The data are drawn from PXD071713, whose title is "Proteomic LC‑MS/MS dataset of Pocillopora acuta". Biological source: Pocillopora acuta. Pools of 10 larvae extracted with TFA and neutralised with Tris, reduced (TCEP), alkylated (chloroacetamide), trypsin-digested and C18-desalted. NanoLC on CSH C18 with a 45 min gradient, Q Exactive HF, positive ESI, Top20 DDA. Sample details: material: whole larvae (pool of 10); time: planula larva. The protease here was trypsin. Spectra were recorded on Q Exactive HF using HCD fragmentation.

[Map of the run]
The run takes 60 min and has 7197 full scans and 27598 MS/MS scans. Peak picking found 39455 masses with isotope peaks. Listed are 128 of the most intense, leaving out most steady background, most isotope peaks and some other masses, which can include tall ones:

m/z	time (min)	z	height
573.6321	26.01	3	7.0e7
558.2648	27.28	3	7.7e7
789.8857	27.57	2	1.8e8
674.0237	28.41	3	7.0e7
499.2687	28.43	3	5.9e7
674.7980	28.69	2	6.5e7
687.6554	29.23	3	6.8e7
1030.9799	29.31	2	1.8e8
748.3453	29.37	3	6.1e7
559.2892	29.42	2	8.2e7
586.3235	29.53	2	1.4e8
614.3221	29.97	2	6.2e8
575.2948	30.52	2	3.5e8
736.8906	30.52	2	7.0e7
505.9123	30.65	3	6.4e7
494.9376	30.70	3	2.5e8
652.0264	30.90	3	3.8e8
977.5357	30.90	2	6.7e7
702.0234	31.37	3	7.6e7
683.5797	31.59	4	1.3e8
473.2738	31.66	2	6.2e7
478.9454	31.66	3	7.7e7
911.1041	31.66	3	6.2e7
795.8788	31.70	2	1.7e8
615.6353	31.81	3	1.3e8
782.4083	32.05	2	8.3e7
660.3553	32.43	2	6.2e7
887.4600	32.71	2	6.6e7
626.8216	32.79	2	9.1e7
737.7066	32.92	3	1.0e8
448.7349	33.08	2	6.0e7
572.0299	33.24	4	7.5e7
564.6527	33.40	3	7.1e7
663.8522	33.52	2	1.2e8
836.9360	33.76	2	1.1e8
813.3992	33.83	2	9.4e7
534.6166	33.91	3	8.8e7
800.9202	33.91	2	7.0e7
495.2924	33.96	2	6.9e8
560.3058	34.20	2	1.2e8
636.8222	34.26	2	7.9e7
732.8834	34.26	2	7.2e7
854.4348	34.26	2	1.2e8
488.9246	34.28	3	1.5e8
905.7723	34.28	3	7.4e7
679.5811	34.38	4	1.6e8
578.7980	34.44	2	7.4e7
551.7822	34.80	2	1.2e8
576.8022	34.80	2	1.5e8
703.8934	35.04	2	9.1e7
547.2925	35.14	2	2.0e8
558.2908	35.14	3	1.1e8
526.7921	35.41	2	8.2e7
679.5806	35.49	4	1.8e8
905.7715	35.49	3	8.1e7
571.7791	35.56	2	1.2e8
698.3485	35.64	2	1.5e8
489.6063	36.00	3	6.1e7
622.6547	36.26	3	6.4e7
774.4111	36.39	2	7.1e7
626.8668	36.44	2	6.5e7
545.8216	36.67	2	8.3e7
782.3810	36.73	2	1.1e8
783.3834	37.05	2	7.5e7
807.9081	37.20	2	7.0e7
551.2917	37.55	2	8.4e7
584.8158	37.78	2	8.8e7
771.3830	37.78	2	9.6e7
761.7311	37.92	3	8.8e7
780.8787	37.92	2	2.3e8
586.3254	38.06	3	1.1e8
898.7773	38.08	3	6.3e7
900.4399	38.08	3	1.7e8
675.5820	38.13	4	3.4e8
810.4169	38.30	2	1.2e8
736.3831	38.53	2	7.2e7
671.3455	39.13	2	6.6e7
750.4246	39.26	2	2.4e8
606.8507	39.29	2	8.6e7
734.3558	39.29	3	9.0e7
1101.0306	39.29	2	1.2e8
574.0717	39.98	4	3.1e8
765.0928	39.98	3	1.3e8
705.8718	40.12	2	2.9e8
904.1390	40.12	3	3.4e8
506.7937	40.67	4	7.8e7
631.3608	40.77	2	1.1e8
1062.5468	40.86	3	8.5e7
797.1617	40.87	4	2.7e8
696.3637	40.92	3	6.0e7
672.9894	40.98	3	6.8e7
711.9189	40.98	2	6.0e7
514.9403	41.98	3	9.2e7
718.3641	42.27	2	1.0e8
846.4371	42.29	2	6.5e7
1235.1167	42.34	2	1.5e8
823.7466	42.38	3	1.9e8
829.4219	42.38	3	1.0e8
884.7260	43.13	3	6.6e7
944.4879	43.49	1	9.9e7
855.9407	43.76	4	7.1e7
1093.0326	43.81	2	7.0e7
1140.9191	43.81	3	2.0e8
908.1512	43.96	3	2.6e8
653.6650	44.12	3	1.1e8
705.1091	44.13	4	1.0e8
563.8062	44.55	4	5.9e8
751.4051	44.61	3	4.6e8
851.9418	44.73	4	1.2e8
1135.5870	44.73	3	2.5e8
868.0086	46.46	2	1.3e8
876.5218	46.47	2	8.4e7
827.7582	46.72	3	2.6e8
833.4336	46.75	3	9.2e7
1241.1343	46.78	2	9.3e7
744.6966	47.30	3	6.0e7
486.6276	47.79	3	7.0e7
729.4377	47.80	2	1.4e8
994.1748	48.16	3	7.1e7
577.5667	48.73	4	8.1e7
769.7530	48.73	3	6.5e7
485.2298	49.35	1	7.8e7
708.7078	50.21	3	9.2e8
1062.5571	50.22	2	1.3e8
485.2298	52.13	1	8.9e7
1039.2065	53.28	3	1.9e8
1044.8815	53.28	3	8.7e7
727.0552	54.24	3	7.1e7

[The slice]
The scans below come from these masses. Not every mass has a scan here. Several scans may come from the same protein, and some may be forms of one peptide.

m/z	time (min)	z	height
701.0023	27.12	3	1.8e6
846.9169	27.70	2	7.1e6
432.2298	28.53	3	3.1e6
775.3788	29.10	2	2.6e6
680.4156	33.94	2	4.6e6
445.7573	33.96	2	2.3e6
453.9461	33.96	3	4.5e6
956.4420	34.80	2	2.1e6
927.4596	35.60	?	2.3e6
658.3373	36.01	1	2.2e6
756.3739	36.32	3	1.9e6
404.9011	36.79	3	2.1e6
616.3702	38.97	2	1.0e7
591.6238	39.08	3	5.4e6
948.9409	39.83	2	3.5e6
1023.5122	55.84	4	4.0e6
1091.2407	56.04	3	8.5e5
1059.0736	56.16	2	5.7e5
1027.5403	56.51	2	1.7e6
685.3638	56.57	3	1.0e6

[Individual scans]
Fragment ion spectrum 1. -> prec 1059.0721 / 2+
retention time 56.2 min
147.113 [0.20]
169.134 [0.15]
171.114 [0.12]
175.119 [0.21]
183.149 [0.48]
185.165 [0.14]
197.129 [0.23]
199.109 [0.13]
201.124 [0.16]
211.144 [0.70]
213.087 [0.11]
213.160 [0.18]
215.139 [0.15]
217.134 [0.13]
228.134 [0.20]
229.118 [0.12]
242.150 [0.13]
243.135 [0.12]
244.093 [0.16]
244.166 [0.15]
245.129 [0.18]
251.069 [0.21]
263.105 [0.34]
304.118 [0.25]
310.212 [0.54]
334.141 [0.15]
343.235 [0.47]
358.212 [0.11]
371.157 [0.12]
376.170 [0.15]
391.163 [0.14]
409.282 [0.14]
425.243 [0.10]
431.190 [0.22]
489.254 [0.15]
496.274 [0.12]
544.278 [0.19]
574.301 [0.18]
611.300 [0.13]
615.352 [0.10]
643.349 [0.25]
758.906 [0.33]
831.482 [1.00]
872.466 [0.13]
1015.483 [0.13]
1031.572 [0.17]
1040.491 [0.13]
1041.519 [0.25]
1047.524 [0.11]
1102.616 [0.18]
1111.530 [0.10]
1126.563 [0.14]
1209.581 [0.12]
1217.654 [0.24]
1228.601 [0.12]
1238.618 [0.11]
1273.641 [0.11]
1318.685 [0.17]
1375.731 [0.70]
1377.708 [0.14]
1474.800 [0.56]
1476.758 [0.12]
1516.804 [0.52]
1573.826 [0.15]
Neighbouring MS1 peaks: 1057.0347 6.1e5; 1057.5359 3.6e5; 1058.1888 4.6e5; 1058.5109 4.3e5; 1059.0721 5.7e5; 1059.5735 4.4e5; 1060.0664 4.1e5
Peak assignments: 147.113 is y1 +K | 343.235 is y3 +PV | 831.482 is y7 | 1217.654 is y11 | 1375.731 is y13 +GT | 1474.800 is y14 +V | 334.141 is b3 +DAF | 431.190 is b4 +P | 544.278 is b5 +L | 643.349 is b6 +V | 615.352 is a6 | 310.212 is internal PLV | 358.212 is internal FPL | 376.170 is internal PFM | 409.282 is internal PLVV | 489.254 is internal IPFM
Peptide candidates:
- DAFPLVVGTDASIPFMLPVK (prob. 0.99)
Source protein: Gamma-glutamylcyclotransferase family protein (pdam_00001504, A0A3M6U4W8, Pocillopora damicornis)

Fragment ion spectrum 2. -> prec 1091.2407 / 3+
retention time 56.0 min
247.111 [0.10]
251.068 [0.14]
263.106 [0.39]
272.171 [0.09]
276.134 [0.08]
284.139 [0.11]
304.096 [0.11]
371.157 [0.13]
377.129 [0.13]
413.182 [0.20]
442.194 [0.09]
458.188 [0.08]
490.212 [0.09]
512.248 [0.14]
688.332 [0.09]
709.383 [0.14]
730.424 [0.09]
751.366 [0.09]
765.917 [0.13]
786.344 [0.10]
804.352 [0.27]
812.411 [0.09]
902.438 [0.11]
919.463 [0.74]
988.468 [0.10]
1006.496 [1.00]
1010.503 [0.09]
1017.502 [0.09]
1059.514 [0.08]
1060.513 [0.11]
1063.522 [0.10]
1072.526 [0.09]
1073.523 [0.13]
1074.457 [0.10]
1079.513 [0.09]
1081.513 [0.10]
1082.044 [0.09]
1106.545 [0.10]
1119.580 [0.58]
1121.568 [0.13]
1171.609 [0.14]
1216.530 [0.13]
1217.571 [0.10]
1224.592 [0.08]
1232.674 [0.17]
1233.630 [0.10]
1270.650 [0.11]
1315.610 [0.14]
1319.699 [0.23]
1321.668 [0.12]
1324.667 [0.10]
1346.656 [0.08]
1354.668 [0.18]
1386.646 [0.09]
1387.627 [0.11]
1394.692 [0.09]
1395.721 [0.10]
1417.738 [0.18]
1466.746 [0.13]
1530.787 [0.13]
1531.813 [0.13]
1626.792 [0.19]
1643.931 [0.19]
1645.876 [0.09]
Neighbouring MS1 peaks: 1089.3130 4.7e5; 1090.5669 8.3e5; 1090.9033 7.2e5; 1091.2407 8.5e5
Peak assignments: 751.366 is y6 | 919.463 is y8 +PA | 1006.496 is y9 +S | 1119.580 is y10 +I | 1232.674 is y11 +L | 1319.699 is y12 +S | 1466.746 is y13 +F | 1626.792 is y14 +C[Carbamidomethyl] | 1270.650 is y22++ | 1395.721 is y24++ +SY | 730.424 is b6 | 1171.609 is b10 | 1417.738 is b12 +VF | 709.383 is b12++ | 765.917 is b13++ +L | 1643.931 is b14 +I | 902.438 is y8-NH3 | 988.468 is y9-H2O | 1010.503 is b17-H2O++ | 442.194 is internal PQTD | 688.332 is internal PQTDVF
Peptide candidates:
- LRPLSYPQTDVFLIC[Carbamidomethyl]FSLISPASFENVR picked at isotope +2 (prob. 0.90)
Source protein: Ras-related C3 botulinum toxin substrate 1 (pdam_00000553, A0A3M6TYE7, Pocillopora damicornis)

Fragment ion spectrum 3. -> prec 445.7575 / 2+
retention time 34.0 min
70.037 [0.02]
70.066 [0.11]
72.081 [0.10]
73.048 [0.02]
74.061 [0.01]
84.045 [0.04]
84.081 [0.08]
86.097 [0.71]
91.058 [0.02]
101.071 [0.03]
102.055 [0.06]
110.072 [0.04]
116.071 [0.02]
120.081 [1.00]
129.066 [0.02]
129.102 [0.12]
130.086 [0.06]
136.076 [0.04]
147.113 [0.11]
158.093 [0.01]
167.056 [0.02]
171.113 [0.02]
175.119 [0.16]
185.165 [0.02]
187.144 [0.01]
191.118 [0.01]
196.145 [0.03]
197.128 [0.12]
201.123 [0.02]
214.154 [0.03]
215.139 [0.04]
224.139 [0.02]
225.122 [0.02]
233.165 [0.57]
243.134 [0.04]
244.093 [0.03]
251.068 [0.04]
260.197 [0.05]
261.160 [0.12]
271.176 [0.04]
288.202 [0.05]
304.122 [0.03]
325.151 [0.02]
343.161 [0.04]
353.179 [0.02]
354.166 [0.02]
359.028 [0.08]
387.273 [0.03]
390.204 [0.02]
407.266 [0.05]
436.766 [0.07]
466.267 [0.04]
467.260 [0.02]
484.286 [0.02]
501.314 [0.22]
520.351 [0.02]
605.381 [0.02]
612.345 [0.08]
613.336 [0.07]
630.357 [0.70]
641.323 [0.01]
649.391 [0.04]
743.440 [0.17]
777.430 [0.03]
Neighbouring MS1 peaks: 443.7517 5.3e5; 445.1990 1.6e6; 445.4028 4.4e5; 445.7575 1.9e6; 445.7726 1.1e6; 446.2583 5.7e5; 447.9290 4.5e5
Peak assignments: 175.119 is y1 +R | 288.202 is y2 +L | 605.381 is y5 +GLF | 777.430 is y7 +GD | 171.113 is b2 +LG | 343.161 is b4 +DG | 158.093 is y1-NH3 | 271.176 is y2-NH3 | 325.151 is b4-H2O | 86.097 is immonium L/I | 120.081 is immonium F
Peptide candidates:
- LGDGLFLR (prob. 0.90)
Source protein: Isocitrate dehydrogenase [NAD] subunit, mitochondrial (pdam_00001638, A0A3M6UQB5, Pocillopora damicornis)

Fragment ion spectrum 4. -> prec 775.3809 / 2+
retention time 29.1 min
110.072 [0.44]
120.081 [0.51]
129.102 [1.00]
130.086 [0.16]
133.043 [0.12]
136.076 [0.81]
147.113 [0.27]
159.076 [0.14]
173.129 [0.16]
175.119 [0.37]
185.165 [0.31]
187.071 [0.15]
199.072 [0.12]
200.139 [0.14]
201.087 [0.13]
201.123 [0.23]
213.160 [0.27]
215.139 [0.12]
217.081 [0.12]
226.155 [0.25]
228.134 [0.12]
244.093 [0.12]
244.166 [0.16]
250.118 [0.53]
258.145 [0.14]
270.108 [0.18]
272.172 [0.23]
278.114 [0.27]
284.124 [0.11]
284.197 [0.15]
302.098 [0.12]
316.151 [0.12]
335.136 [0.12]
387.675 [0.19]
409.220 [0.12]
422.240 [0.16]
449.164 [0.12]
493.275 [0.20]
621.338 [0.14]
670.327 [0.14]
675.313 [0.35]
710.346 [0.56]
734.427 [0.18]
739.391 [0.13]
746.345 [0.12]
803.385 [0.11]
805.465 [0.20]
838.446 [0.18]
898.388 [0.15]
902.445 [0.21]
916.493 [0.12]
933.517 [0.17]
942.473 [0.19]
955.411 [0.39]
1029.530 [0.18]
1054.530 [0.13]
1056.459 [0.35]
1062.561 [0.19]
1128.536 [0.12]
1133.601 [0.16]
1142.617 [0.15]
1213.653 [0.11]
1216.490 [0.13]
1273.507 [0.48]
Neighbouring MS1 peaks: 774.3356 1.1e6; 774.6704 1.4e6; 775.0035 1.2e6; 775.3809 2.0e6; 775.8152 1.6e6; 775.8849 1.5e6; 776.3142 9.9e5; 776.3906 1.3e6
Peak assignments: 147.113 is y1 +K | 422.240 is y3 +FQ | 493.275 is y4 +A | 621.338 is y5 +Q | 734.427 is y6 +L | 805.465 is y7 +A | 933.517 is y8 +Q | 1062.561 is y9 +E | 1133.601 is y10 +A | 159.076 is b2 +AS | 1128.536 is b11 | 129.102 is y1-H2O | 130.086 is y1-NH3 | 258.145 is y2-NH3 | 916.493 is y8-NH3 | 270.108 is b3-H2O | 120.081 is immonium F
Peptide candidates:
- ASEEAEQALQAFQK (prob. 0.99)
Source protein: SH3 domain-containing protein (pdam_00005876, A0A3M6TBF1, Pocillopora damicornis)

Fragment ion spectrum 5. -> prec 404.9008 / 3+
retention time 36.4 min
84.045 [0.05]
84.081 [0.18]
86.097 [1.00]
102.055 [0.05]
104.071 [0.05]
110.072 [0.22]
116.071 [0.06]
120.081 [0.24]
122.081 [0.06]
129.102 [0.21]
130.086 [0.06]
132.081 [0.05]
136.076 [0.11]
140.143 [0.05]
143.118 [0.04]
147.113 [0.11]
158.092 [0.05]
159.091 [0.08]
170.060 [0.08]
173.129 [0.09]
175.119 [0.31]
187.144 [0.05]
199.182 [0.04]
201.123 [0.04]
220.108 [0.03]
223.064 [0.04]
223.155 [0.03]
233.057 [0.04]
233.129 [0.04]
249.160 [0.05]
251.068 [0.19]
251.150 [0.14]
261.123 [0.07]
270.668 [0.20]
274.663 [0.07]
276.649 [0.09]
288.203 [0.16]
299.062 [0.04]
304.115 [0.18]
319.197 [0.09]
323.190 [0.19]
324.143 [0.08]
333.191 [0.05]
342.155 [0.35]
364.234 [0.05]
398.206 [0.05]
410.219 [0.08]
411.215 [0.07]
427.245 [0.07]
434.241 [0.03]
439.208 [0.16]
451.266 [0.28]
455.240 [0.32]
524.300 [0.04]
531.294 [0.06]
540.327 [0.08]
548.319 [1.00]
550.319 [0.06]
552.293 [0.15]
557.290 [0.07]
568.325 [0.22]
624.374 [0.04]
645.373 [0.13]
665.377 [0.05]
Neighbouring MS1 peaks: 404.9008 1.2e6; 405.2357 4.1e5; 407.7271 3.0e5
Peak assignments: 175.119 is y1 +R | 288.203 is y2 +L | 451.266 is y3 +Y | 548.319 is y4 +P | 274.663 is y4++ | 645.373 is y5 +P | 323.190 is y5++ | 342.155 is b3 +GFH | 455.240 is b4 +L | 568.325 is b5 +L | 665.377 is b6 +P | 333.191 is b6++ | 158.092 is y1-NH3 | 434.241 is y3-NH3 | 531.294 is y4-NH3 | 324.143 is b3-H2O | 550.319 is b5-H2O | 427.245 is a4 | 540.327 is a5 | 223.155 is internal HL-CO | 233.129 is internal PY-CO | 251.150 is internal HL | 261.123 is internal PY | 364.234 is internal HLL | 86.097 is immonium L/I | 110.072 is immonium H | 120.081 is immonium F | 136.076 is immonium Y
Peptide candidates:
- GFHLLPPYLR (prob. 0.99)
Source protein: Nicotinamide phosphoribosyltransferase (pdam_00010113, A0A3M6V2T8, Pocillopora damicornis)

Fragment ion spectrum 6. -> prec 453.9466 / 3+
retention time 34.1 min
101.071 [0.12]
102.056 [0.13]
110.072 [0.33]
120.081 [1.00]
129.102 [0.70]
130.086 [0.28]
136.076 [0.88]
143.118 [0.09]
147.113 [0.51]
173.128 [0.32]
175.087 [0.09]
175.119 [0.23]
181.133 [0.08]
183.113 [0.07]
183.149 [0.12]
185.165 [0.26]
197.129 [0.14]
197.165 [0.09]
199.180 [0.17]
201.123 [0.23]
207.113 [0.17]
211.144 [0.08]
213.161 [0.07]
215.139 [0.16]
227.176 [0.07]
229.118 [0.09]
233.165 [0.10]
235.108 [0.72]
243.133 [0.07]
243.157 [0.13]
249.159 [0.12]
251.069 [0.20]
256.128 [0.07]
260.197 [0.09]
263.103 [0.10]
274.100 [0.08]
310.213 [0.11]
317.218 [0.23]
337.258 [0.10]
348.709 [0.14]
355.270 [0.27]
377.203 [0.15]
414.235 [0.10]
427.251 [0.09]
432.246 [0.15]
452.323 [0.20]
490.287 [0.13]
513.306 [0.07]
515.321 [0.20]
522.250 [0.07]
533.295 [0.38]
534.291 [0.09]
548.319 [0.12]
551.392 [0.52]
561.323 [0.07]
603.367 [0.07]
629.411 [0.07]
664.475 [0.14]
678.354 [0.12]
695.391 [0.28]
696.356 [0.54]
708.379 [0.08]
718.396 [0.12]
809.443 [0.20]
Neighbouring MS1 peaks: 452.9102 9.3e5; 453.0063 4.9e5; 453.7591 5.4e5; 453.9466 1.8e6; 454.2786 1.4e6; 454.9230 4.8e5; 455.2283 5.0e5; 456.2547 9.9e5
Peak assignments: 147.113 is y1 +K | 260.197 is y2 +L | 317.218 is y3 +G | 432.246 is y4 +D | 533.295 is y5 +T | 696.356 is y6 +Y | 809.443 is y7 +L | 355.270 is b3 +KLL | 452.323 is b4 +P | 551.392 is b5 +V | 664.475 is b6 +L | 129.102 is y1-H2O | 130.086 is y1-NH3 | 414.235 is y4-H2O | 337.258 is b3-H2O | 513.306 is b9-H2O++ | 310.213 is internal LPV | 136.076 is immonium Y
Peptide candidates:
- KLLPVLYTDGLK (prob. 0.99)
Source protein: Ras-related C3 botulinum toxin substrate 1 (pdam_00000553, A0A3M6TYE7, Pocillopora damicornis)
Another precursor seems to contribute: GKDLVQDLLTEK, 3+, precursor 453.59. Ions: 377.203 is y3 | 490.287 is y4 | 603.367 is y5 | 718.396 is y6

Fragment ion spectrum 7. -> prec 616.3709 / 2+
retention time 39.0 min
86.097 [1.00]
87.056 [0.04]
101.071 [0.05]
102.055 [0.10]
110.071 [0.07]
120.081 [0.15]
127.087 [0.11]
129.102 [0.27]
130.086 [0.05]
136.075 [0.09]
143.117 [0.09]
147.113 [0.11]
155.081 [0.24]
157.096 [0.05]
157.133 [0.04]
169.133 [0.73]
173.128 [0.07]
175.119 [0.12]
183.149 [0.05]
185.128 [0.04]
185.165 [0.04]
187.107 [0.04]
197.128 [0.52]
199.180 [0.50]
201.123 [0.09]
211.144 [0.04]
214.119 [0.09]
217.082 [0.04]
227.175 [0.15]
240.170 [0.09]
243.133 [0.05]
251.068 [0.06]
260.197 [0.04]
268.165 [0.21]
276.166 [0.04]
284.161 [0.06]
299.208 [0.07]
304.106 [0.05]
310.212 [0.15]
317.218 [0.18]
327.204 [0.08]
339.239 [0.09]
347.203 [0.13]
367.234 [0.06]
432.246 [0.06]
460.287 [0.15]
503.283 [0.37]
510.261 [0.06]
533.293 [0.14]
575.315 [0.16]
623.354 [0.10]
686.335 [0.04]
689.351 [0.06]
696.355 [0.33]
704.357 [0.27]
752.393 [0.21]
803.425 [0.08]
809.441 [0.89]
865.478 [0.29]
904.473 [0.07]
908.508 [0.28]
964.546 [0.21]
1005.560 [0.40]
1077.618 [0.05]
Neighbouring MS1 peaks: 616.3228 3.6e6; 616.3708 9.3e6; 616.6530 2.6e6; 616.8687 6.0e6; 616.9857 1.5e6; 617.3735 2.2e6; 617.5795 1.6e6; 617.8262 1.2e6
Against scan 6, this peptide measures about 128.09 Da lighter. The peaks in common include that scan's y1, y2, y3, y4, y5, y6 and y7. Shifted by that mass: that scan's b3 to 227.175 (b2 here).
Peak assignments: 147.113 is y1 +K | 260.197 is y2 +L | 317.218 is y3 +G | 432.246 is y4 +D | 533.293 is y5 +T | 696.355 is y6 +Y | 809.441 is y7 +L | 908.508 is y8 +V | 1005.560 is y9 +P | 503.283 is y9++ | 227.175 is b2 +LL | 129.102 is y1-H2O | 130.086 is y1-NH3 | 299.208 is y3-H2O | 199.180 is a2 | 169.133 is internal PV-CO | 183.149 is internal LP-CO | 197.128 is internal PV | 211.144 is internal LP | 217.082 is internal TD | 310.212 is internal LPV | 689.351 is internal PVLYTD | 86.097 is immonium L/I | 136.075 is immonium Y
Peptide candidates:
- LLPVLYTDGLK (prob. 0.99)
Source protein: Ras-related C3 botulinum toxin substrate 1 (pdam_00000553, A0A3M6TYE7, Pocillopora damicornis)

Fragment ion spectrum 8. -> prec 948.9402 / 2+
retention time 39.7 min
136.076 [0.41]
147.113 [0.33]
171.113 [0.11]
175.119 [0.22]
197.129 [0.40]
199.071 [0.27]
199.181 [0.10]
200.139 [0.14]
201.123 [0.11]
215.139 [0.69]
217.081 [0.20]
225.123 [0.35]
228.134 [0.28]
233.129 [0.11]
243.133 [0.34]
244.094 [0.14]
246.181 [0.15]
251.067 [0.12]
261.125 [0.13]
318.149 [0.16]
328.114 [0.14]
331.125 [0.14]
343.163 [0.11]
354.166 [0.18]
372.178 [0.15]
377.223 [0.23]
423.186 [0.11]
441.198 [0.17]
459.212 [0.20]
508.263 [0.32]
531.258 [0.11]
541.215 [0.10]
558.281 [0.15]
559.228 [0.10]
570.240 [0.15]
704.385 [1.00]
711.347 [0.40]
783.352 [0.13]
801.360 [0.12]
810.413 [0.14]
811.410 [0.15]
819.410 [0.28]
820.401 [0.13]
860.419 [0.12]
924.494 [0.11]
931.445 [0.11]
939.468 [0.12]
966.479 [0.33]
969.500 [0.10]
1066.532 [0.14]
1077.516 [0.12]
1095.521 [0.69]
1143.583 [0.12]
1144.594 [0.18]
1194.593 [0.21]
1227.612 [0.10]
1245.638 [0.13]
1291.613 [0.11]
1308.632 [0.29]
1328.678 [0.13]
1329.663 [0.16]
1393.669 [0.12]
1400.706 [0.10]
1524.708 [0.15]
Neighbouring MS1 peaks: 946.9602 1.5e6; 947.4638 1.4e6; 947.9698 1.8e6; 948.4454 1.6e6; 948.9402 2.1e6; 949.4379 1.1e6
Peak assignments: 147.113 is y1 +K | 246.181 is y2 +V | 377.223 is y3 +M | 508.263 is y4 +M | 704.385 is y6 +PV | 819.410 is y7 +D | 966.479 is y8 +F | 1095.521 is y9 +E | 1194.593 is y10 +V | 1308.632 is y11 +N | 1524.708 is y13 +SE | 243.133 is b2 +EI | 372.178 is b3 +E | 459.212 is b4 +S | 801.360 is b7 +ENV | 1077.516 is y9-H2O | 1291.613 is y11-NH3 | 225.123 is b2-H2O | 354.166 is b3-H2O | 441.198 is b4-H2O | 570.240 is b5-H2O | 783.352 is b7-H2O | 215.139 is a2 | 197.129 is internal PV | 199.071 is internal ES-H2O | 217.081 is internal ES | 244.094 is internal EN | 331.125 is internal SEN | 343.163 is internal ENV | 558.281 is internal PVMMV
Peptide candidates:
- EIESENVEFDPVMMVK picked at isotope +1 (prob. 0.99)
Source protein: Uncharacterized protein (pdam_00024073, A0A3M6U0K1, Pocillopora damicornis)

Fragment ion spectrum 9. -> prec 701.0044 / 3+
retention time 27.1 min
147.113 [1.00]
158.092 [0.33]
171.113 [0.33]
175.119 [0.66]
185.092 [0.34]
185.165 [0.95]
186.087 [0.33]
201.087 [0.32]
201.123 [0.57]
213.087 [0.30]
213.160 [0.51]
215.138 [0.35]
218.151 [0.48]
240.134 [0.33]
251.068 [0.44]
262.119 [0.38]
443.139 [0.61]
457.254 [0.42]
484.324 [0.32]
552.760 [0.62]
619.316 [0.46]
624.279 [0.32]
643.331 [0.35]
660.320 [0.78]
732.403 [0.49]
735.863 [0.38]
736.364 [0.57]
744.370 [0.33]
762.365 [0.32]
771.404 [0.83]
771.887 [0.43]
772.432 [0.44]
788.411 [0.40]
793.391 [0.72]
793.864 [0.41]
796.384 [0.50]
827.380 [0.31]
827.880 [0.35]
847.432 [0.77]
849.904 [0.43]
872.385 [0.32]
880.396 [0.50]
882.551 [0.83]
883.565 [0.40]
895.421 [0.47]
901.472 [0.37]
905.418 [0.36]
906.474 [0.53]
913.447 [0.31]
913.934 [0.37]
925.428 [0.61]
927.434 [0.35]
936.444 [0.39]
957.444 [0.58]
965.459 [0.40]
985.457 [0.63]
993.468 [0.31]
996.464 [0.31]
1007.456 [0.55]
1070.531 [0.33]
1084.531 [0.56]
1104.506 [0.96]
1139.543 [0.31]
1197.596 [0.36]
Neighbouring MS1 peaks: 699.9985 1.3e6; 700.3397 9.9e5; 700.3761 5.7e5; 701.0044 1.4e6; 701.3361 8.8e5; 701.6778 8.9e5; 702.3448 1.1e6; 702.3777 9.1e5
Peak assignments: 147.113 is y1 +K | 793.391 is y7 | 906.474 is y8 +I | 643.331 is y11++ +HEL | 735.863 is y13++ +GQ | 771.404 is y14++ +A | 927.434 is y17-NH3++ | 213.087 is b2-H2O | 443.139 is b4-H2O | 736.364 is y13++ M+1
Peptide candidates:
- ETDDVAGQHELISESLTEK (prob. 0.90)
Source protein: SH3 domain-containing protein (pdam_00005876, A0A3M6TBF1, Pocillopora damicornis)

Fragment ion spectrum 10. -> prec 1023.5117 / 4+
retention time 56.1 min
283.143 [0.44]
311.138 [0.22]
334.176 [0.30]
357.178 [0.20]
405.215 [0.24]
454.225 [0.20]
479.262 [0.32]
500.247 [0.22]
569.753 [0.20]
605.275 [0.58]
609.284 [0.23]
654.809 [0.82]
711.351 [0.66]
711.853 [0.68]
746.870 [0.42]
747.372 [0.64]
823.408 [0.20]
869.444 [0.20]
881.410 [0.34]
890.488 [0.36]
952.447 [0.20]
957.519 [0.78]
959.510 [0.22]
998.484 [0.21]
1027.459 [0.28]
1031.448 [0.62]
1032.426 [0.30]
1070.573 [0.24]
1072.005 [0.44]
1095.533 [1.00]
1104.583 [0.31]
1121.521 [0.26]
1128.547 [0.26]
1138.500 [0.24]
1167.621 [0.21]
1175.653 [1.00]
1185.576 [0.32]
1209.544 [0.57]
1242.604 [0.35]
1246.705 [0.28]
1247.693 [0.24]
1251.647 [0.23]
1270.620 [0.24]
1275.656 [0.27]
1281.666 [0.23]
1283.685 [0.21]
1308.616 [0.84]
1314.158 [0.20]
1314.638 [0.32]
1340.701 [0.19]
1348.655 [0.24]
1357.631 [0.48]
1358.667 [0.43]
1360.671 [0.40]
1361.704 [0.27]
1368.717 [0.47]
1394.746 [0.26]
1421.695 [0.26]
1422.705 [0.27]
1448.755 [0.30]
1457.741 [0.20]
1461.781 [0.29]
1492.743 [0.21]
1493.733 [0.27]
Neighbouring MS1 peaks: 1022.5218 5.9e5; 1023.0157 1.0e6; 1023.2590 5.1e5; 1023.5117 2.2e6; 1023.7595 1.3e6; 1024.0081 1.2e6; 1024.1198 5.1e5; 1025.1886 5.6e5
Peak assignments: 1246.705 is y11 | 1361.704 is y12 +D | 1448.755 is y13 +S | 1072.005 is y19++ | 1128.547 is y20++ +L | 1185.576 is y21++ +N | 1270.620 is y23++ +GL | 1314.158 is y24++ +S | 334.176 is b3 +YIG | 405.215 is b4 +A | 1121.521 is b10 | 1348.655 is b12 +LN
Peptide candidates:
- YIGAPVDFEELNLSGLNLSDEDTFSDTLEDVVTSVKR picked at isotope +3 (prob. 0.85)
Source protein: Isocitrate dehydrogenase [NAD] subunit, mitochondrial (pdam_00001638, A0A3M6UQB5, Pocillopora damicornis)

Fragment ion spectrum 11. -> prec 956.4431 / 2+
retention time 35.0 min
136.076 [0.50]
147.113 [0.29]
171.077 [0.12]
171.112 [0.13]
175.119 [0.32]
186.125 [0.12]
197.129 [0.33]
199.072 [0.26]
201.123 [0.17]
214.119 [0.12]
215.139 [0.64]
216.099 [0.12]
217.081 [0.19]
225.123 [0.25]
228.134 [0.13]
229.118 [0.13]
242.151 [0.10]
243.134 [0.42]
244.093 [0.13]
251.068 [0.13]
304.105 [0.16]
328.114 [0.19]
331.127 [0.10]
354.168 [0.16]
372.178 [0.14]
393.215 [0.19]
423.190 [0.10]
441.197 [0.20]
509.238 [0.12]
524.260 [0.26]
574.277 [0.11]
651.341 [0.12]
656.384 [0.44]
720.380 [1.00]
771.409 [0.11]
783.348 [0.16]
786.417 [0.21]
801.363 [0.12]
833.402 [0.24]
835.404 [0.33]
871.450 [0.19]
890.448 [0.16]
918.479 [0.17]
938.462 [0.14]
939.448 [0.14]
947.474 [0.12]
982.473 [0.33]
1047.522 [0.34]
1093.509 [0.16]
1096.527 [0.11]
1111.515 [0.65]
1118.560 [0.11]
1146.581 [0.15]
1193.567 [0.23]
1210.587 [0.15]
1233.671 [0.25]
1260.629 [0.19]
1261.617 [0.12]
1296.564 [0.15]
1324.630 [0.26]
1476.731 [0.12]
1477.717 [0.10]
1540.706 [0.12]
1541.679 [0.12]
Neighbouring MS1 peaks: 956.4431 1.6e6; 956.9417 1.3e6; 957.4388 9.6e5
Peak assignments: 147.113 is y1 +K | 393.215 is y3 +M[Oxidation]V | 524.260 is y4 +M | 720.380 is y6 +PV | 835.404 is y7 +D | 982.473 is y8 +F | 1111.515 is y9 +E | 1210.587 is y10 +V | 1324.630 is y11 +N | 1540.706 is y13 +SE | 243.134 is b2 +EI | 372.178 is b3 +E | 801.363 is b7 | 656.384 is y6-CH4SO | 771.409 is y7-CH4SO | 918.479 is y8-CH4SO | 1047.522 is y9-CH4SO | 1093.509 is y9-H2O | 1146.581 is y10-CH4SO | 1193.567 is y10-NH3 | 1260.629 is y11-CH4SO | 225.123 is b2-H2O | 354.168 is b3-H2O | 441.197 is b4-H2O | 783.348 is b7-H2O | 215.139 is a2 | 186.125 is internal NV-CO | 197.129 is internal PV | 199.072 is internal ES-H2O | 201.123 is internal VE-CO | 214.119 is internal NV | 216.099 is internal EN-CO | 217.081 is internal ES | 229.118 is internal VE | 244.093 is internal EN | 331.127 is internal SEN | 574.277 is internal PVMM[Oxidation]V
Peptide candidates:
- EIESENVEFDPVMM[Oxidation]VK (prob. 0.95)
Source protein: Uncharacterized protein (pdam_00024073, A0A3M6U0K1, Pocillopora damicornis)

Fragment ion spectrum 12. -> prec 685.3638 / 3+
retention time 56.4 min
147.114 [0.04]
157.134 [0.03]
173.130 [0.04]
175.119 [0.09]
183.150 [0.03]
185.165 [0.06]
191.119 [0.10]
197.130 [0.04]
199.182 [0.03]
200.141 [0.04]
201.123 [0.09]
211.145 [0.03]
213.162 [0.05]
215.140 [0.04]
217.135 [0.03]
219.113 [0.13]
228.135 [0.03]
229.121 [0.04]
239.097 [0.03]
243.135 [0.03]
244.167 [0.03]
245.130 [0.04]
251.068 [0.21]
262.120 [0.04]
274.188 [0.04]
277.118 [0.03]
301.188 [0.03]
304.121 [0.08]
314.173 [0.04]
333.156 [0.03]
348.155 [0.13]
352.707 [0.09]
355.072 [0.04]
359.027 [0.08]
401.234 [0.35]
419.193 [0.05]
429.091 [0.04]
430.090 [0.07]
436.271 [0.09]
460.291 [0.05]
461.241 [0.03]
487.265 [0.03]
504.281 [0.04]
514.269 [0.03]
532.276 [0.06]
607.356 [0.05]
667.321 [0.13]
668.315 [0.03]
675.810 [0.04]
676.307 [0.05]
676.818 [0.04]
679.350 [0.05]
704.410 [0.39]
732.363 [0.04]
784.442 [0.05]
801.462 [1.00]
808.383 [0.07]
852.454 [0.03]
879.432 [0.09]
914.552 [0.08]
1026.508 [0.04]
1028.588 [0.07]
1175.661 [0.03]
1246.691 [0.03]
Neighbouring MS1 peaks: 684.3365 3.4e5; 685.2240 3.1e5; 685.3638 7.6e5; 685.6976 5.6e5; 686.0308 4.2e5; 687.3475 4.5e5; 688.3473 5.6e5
Peak assignments: 175.119 is y1 +R | 274.188 is y2 +V | 460.291 is y4 +VS | 607.356 is y5 +F | 704.410 is y6 +P | 352.707 is y6++ | 801.462 is y7 +P | 401.234 is y7++ | 914.552 is y8 +L | 1028.588 is y9 +N | 1175.661 is y10 +F | 1246.691 is y11 +A | 219.113 is b2 +FA | 348.155 is b3 +E | 461.241 is b4 +L | 532.276 is b5 +A | 679.350 is b6 +F | 808.383 is b7 +E | 879.432 is b8 +A | 1026.508 is b9 +F | 784.442 is y7-NH3 | 514.269 is b5-H2O | 191.119 is a2 | 504.281 is a5 | 183.150 is internal LP-CO | 200.141 is internal NL-CO | 211.145 is internal LP | 215.140 is internal EL-CO | 217.135 is internal PF-CO | 228.135 is internal NL | 243.135 is internal EL | 245.130 is internal PF | 262.120 is internal FN | 277.118 is internal FE | 314.173 is internal AEL | 333.156 is internal AFN | 419.193 is internal AFEA
Peptide candidates:
- FAELAFEAFNLPPFVSVR (prob. 0.99)
Source protein: Phosphoglucomutase-2 (pdam_00005487, A0A3M6TAG9, Pocillopora damicornis)

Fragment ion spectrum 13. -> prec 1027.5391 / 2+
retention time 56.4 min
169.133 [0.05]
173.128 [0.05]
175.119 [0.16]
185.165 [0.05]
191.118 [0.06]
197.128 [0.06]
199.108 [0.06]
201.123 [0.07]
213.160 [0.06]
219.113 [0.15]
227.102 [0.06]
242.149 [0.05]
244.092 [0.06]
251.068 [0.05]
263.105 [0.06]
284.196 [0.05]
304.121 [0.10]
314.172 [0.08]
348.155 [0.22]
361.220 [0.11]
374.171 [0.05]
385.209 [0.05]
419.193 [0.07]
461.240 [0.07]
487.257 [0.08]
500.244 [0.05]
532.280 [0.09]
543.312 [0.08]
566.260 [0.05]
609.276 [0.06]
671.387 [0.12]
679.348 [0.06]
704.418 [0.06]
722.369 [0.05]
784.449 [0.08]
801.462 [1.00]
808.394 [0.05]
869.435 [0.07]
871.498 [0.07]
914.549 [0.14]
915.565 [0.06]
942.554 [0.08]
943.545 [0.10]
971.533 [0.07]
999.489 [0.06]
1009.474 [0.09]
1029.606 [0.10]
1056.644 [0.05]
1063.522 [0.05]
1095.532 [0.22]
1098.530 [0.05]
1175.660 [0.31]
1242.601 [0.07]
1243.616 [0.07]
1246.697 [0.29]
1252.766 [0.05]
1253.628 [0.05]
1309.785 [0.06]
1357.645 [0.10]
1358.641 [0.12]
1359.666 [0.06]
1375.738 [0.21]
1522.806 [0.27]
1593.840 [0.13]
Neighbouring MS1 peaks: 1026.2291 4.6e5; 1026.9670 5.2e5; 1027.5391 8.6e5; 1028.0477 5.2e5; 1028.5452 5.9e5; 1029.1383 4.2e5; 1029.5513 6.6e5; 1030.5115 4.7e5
Same neutral mass as scan 12, in a different charge state and at about the same time. Recurring here: scan 12's b5, b6, b7, y1, y7, y8, y10 and y11.
Peak assignments: 175.119 is y1 +R | 361.220 is y3 +SV | 801.462 is y7 | 914.549 is y8 +L | 1175.660 is y10 +FN | 1246.697 is y11 +A | 1375.738 is y12 +E | 1522.806 is y13 +F | 1593.840 is y14 +A | 219.113 is b2 +FA | 348.155 is b3 +E | 461.240 is b4 +L | 532.280 is b5 +A | 679.348 is b6 +F | 808.394 is b7 +E | 1253.628 is b11 | 191.118 is a2 | 314.172 is internal AEL | 385.209 is internal AELA | 419.193 is internal AFEA
Peptide candidates:
- FAELAFEAFNLPPFVSVR (prob. 0.99)
Source protein: Phosphoglucomutase-2 (pdam_00005487, A0A3M6TAG9, Pocillopora damicornis)

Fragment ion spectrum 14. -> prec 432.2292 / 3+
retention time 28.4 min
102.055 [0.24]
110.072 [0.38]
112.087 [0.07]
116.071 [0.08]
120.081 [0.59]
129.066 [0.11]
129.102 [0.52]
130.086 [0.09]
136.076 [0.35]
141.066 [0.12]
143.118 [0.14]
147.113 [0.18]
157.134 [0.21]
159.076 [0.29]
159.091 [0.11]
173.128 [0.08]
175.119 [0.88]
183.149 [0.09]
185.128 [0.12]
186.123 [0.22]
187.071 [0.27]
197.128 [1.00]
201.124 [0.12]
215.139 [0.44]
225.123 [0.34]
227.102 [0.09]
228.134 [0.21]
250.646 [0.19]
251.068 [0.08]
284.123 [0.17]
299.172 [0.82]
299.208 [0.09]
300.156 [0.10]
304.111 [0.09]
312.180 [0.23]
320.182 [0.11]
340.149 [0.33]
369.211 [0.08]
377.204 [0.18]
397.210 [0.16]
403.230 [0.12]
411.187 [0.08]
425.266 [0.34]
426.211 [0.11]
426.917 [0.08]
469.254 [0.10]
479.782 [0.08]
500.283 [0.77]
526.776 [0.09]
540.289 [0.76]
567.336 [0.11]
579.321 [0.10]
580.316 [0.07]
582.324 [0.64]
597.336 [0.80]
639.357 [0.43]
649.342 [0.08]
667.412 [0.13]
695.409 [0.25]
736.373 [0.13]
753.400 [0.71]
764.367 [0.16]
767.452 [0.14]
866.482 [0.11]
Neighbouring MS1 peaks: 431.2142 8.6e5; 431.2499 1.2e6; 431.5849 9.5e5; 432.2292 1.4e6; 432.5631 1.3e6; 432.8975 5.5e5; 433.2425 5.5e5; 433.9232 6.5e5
Peak assignments: 175.119 is y1 +R | 312.180 is y2 +H | 425.266 is y3 +L | 540.289 is y4 +D | 639.357 is y5 +V | 320.182 is y5++ | 753.400 is y6 +N | 377.204 is y6++ | 866.482 is y7 +L | 526.776 is y9++ +DA | 736.373 is y6-NH3 | 225.123 is b2-H2O | 340.149 is b3-H2O | 411.187 is b4-H2O | 102.055 is a1 | 215.139 is a2 | 299.172 is internal ALN | 300.156 is internal LDA | 110.072 is immonium H | 112.087 is immonium R-NH3
Peptide candidates:
- ELDALNVDLHR (prob. 0.99)
Source protein: SH3 domain-containing protein (pdam_00005876, A0A3M6TBF1, Pocillopora damicornis)
Another precursor seems to contribute: KGLPEGIPPLDR, 3+, precursor 431.25. Ions: 186.123 is b2 | 299.208 is b3 | 403.230 is y3 | 500.283 is y4 | 582.324 is b6 | 597.336 is y5 | 695.409 is b7

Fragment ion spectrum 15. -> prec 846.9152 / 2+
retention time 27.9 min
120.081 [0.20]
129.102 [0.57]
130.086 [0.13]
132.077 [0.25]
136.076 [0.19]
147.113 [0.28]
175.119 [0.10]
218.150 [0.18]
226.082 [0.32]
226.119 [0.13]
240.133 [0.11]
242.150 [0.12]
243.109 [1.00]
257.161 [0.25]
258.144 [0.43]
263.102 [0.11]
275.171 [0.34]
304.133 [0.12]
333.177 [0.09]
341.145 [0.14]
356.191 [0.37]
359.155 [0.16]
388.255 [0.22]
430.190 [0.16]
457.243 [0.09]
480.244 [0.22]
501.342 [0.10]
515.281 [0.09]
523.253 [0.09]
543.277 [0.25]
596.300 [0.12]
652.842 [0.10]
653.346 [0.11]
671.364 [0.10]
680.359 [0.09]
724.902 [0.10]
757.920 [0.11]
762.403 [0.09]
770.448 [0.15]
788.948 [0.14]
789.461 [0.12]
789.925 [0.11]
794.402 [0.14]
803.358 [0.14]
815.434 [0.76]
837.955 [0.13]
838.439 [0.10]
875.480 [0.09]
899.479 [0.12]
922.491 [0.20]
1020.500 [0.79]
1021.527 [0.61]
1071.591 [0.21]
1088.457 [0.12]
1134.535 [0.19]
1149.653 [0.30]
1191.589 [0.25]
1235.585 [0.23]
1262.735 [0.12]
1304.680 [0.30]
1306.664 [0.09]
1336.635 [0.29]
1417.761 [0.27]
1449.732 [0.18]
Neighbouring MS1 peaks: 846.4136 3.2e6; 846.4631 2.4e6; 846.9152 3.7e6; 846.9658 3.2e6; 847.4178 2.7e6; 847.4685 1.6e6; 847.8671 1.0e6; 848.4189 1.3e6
Peak assignments: 147.113 is y1 +K | 218.150 is y2 +A | 333.177 is y3 +D | 480.244 is y4 +F | 680.359 is y6 +TV | 794.402 is y7 +N | 1020.500 is y9 +PE | 1134.535 is y10 +N | 1235.585 is y11 +T | 1336.635 is y12 +T | 1449.732 is y13 +L | 243.109 is b2 +NQ | 356.191 is b3 +L | 457.243 is b4 +T | 129.102 is y1-H2O | 130.086 is y1-NH3 | 226.082 is b2-NH3 | 341.145 is internal NPE | 120.081 is immonium F
Peptide candidates:
- NQLTTNPENTVFDAK picked at isotope +1 (prob. 0.90)
Source protein: Endoplasmic reticulum chaperone BIP (Q5FB18, Pocillopora damicornis)
Another precursor seems to contribute: DKDALKVEYEIIQK, 2+, precursor 846.46. Ions: 275.171 is y2 | 359.155 is b3 | 388.255 is y3 | 430.190 is b4 | 501.342 is y4 | 543.277 is b5 | 899.479 is b8 | 922.491 is y7 | 1149.653 is y9 | 1191.589 is b10 | 1262.735 is y10 | 1417.761 is b12

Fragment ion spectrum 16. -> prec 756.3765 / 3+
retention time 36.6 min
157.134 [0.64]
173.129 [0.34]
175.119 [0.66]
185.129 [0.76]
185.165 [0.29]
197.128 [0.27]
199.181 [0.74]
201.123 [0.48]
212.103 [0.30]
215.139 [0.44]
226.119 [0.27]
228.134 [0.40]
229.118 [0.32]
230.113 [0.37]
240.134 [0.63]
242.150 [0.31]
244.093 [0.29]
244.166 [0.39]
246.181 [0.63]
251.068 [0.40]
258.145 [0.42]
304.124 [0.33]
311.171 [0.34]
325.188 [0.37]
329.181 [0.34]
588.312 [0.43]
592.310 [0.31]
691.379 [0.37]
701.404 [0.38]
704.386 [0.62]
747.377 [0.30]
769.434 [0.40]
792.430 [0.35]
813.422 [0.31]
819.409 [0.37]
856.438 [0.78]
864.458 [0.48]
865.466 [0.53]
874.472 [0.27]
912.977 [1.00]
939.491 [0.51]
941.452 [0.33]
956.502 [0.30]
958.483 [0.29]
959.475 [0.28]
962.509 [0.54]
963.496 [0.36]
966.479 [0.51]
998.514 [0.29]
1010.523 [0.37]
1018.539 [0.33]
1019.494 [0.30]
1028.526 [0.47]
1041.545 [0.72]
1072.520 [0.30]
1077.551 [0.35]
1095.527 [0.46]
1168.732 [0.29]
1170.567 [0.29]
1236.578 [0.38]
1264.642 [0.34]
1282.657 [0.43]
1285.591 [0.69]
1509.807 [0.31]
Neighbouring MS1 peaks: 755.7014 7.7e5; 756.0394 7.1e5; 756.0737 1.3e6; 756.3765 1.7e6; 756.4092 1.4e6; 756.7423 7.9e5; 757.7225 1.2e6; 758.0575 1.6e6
Peak assignments: 246.181 is y2 +VK | 704.386 is y6 | 819.409 is y7 +D | 966.479 is y8 +F | 1095.527 is y9 +E | 958.483 is b8 | 1072.520 is b9 +N | 941.452 is b8-NH3 | 215.139 is a2
Peptide candidates:
- IEKEIESENVEFDPVMMVK picked at isotope +1 (prob. 0.90)
Source protein: Uncharacterized protein (pdam_00024073, A0A3M6U0K1, Pocillopora damicornis)

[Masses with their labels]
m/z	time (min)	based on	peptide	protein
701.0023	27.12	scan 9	ETDDVAGQHELISESLTEK	SH3 domain-containing protein (A0A3M6TBF1)
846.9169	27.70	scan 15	NQLTTNPENTVFDAK picked at isotope +1	Endoplasmic reticulum chaperone BIP (Q5FB18)
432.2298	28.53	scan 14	ELDALNVDLHR	SH3 domain-containing protein (A0A3M6TBF1)
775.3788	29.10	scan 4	ASEEAEQALQAFQK	SH3 domain-containing protein (A0A3M6TBF1)
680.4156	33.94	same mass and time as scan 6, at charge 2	KLLPVLYTDGLK	Ras-related C3 botulinum toxin substrate 1 (A0A3M6TYE7)
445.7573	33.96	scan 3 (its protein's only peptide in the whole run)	LGDGLFLR	Isocitrate dehydrogenase [NAD] subunit, mitochondrial (A0A3M6UQB5) (rests on one peptide)
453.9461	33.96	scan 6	KLLPVLYTDGLK	Ras-related C3 botulinum toxin substrate 1 (A0A3M6TYE7)
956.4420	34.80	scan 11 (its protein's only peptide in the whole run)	EIESENVEFDPVMM[Oxidation]VK	Uncharacterized protein (A0A3M6U0K1) (rests on one peptide)
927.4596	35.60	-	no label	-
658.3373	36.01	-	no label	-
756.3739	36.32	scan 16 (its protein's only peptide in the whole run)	IEKEIESENVEFDPVMMVK picked at isotope +1	Uncharacterized protein (A0A3M6U0K1) (rests on one peptide)
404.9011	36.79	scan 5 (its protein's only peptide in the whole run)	GFHLLPPYLR	Nicotinamide phosphoribosyltransferase (A0A3M6V2T8) (rests on one peptide)
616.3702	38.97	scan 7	LLPVLYTDGLK	Ras-related C3 botulinum toxin substrate 1 (A0A3M6TYE7)
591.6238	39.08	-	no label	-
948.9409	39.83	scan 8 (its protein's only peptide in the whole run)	EIESENVEFDPVMMVK picked at isotope +1	Uncharacterized protein (A0A3M6U0K1) (rests on one peptide)
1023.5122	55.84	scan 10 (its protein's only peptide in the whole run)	YIGAPVDFEELNLSGLNLSDEDTFSDTLEDVVTSVKR picked at isotope +3	Isocitrate dehydrogenase [NAD] subunit, mitochondrial (A0A3M6UQB5) (rests on one peptide)
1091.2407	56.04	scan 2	LRPLSYPQTDVFLIC[Carbamidomethyl]FSLISPASFENVR picked at isotope +2	Ras-related C3 botulinum toxin substrate 1 (A0A3M6TYE7)
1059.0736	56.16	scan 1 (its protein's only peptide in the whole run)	DAFPLVVGTDASIPFMLPVK	Gamma-glutamylcyclotransferase family protein (A0A3M6U4W8) (rests on one peptide)
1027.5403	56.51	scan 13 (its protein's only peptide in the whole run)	FAELAFEAFNLPPFVSVR	Phosphoglucomutase-2 (A0A3M6TAG9) (rests on one peptide)
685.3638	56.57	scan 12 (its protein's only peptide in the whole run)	FAELAFEAFNLPPFVSVR	Phosphoglucomutase-2 (A0A3M6TAG9) (rests on one peptide)

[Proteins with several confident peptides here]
- Scans 2, 6 and 7: 3 peptides of Ras-related C3 botulinum toxin substrate 1 (pdam_00000553, A0A3M6TYE7, Pocillopora damicornis). These scans cover residues 67-94 and 133-144 of its 193 residues.
- Scans 3 and 10: 2 peptides of Isocitrate dehydrogenase [NAD] subunit, mitochondrial (pdam_00001638, A0A3M6UQB5, Pocillopora damicornis). These scans cover residues 77-113 and 230-237 of its 395 residues.
- Scans 4, 9 and 14: 3 peptides of SH3 domain-containing protein (pdam_00005876, A0A3M6TBF1, Pocillopora damicornis). These scans cover residues 76-94, 141-154 and 387-397 of its 529 residues.
- Scans 8, 11 and 16: 2 peptides of Uncharacterized protein (pdam_00024073, A0A3M6U0K1, Pocillopora damicornis). These scans cover residues 71-89 of its 114 residues.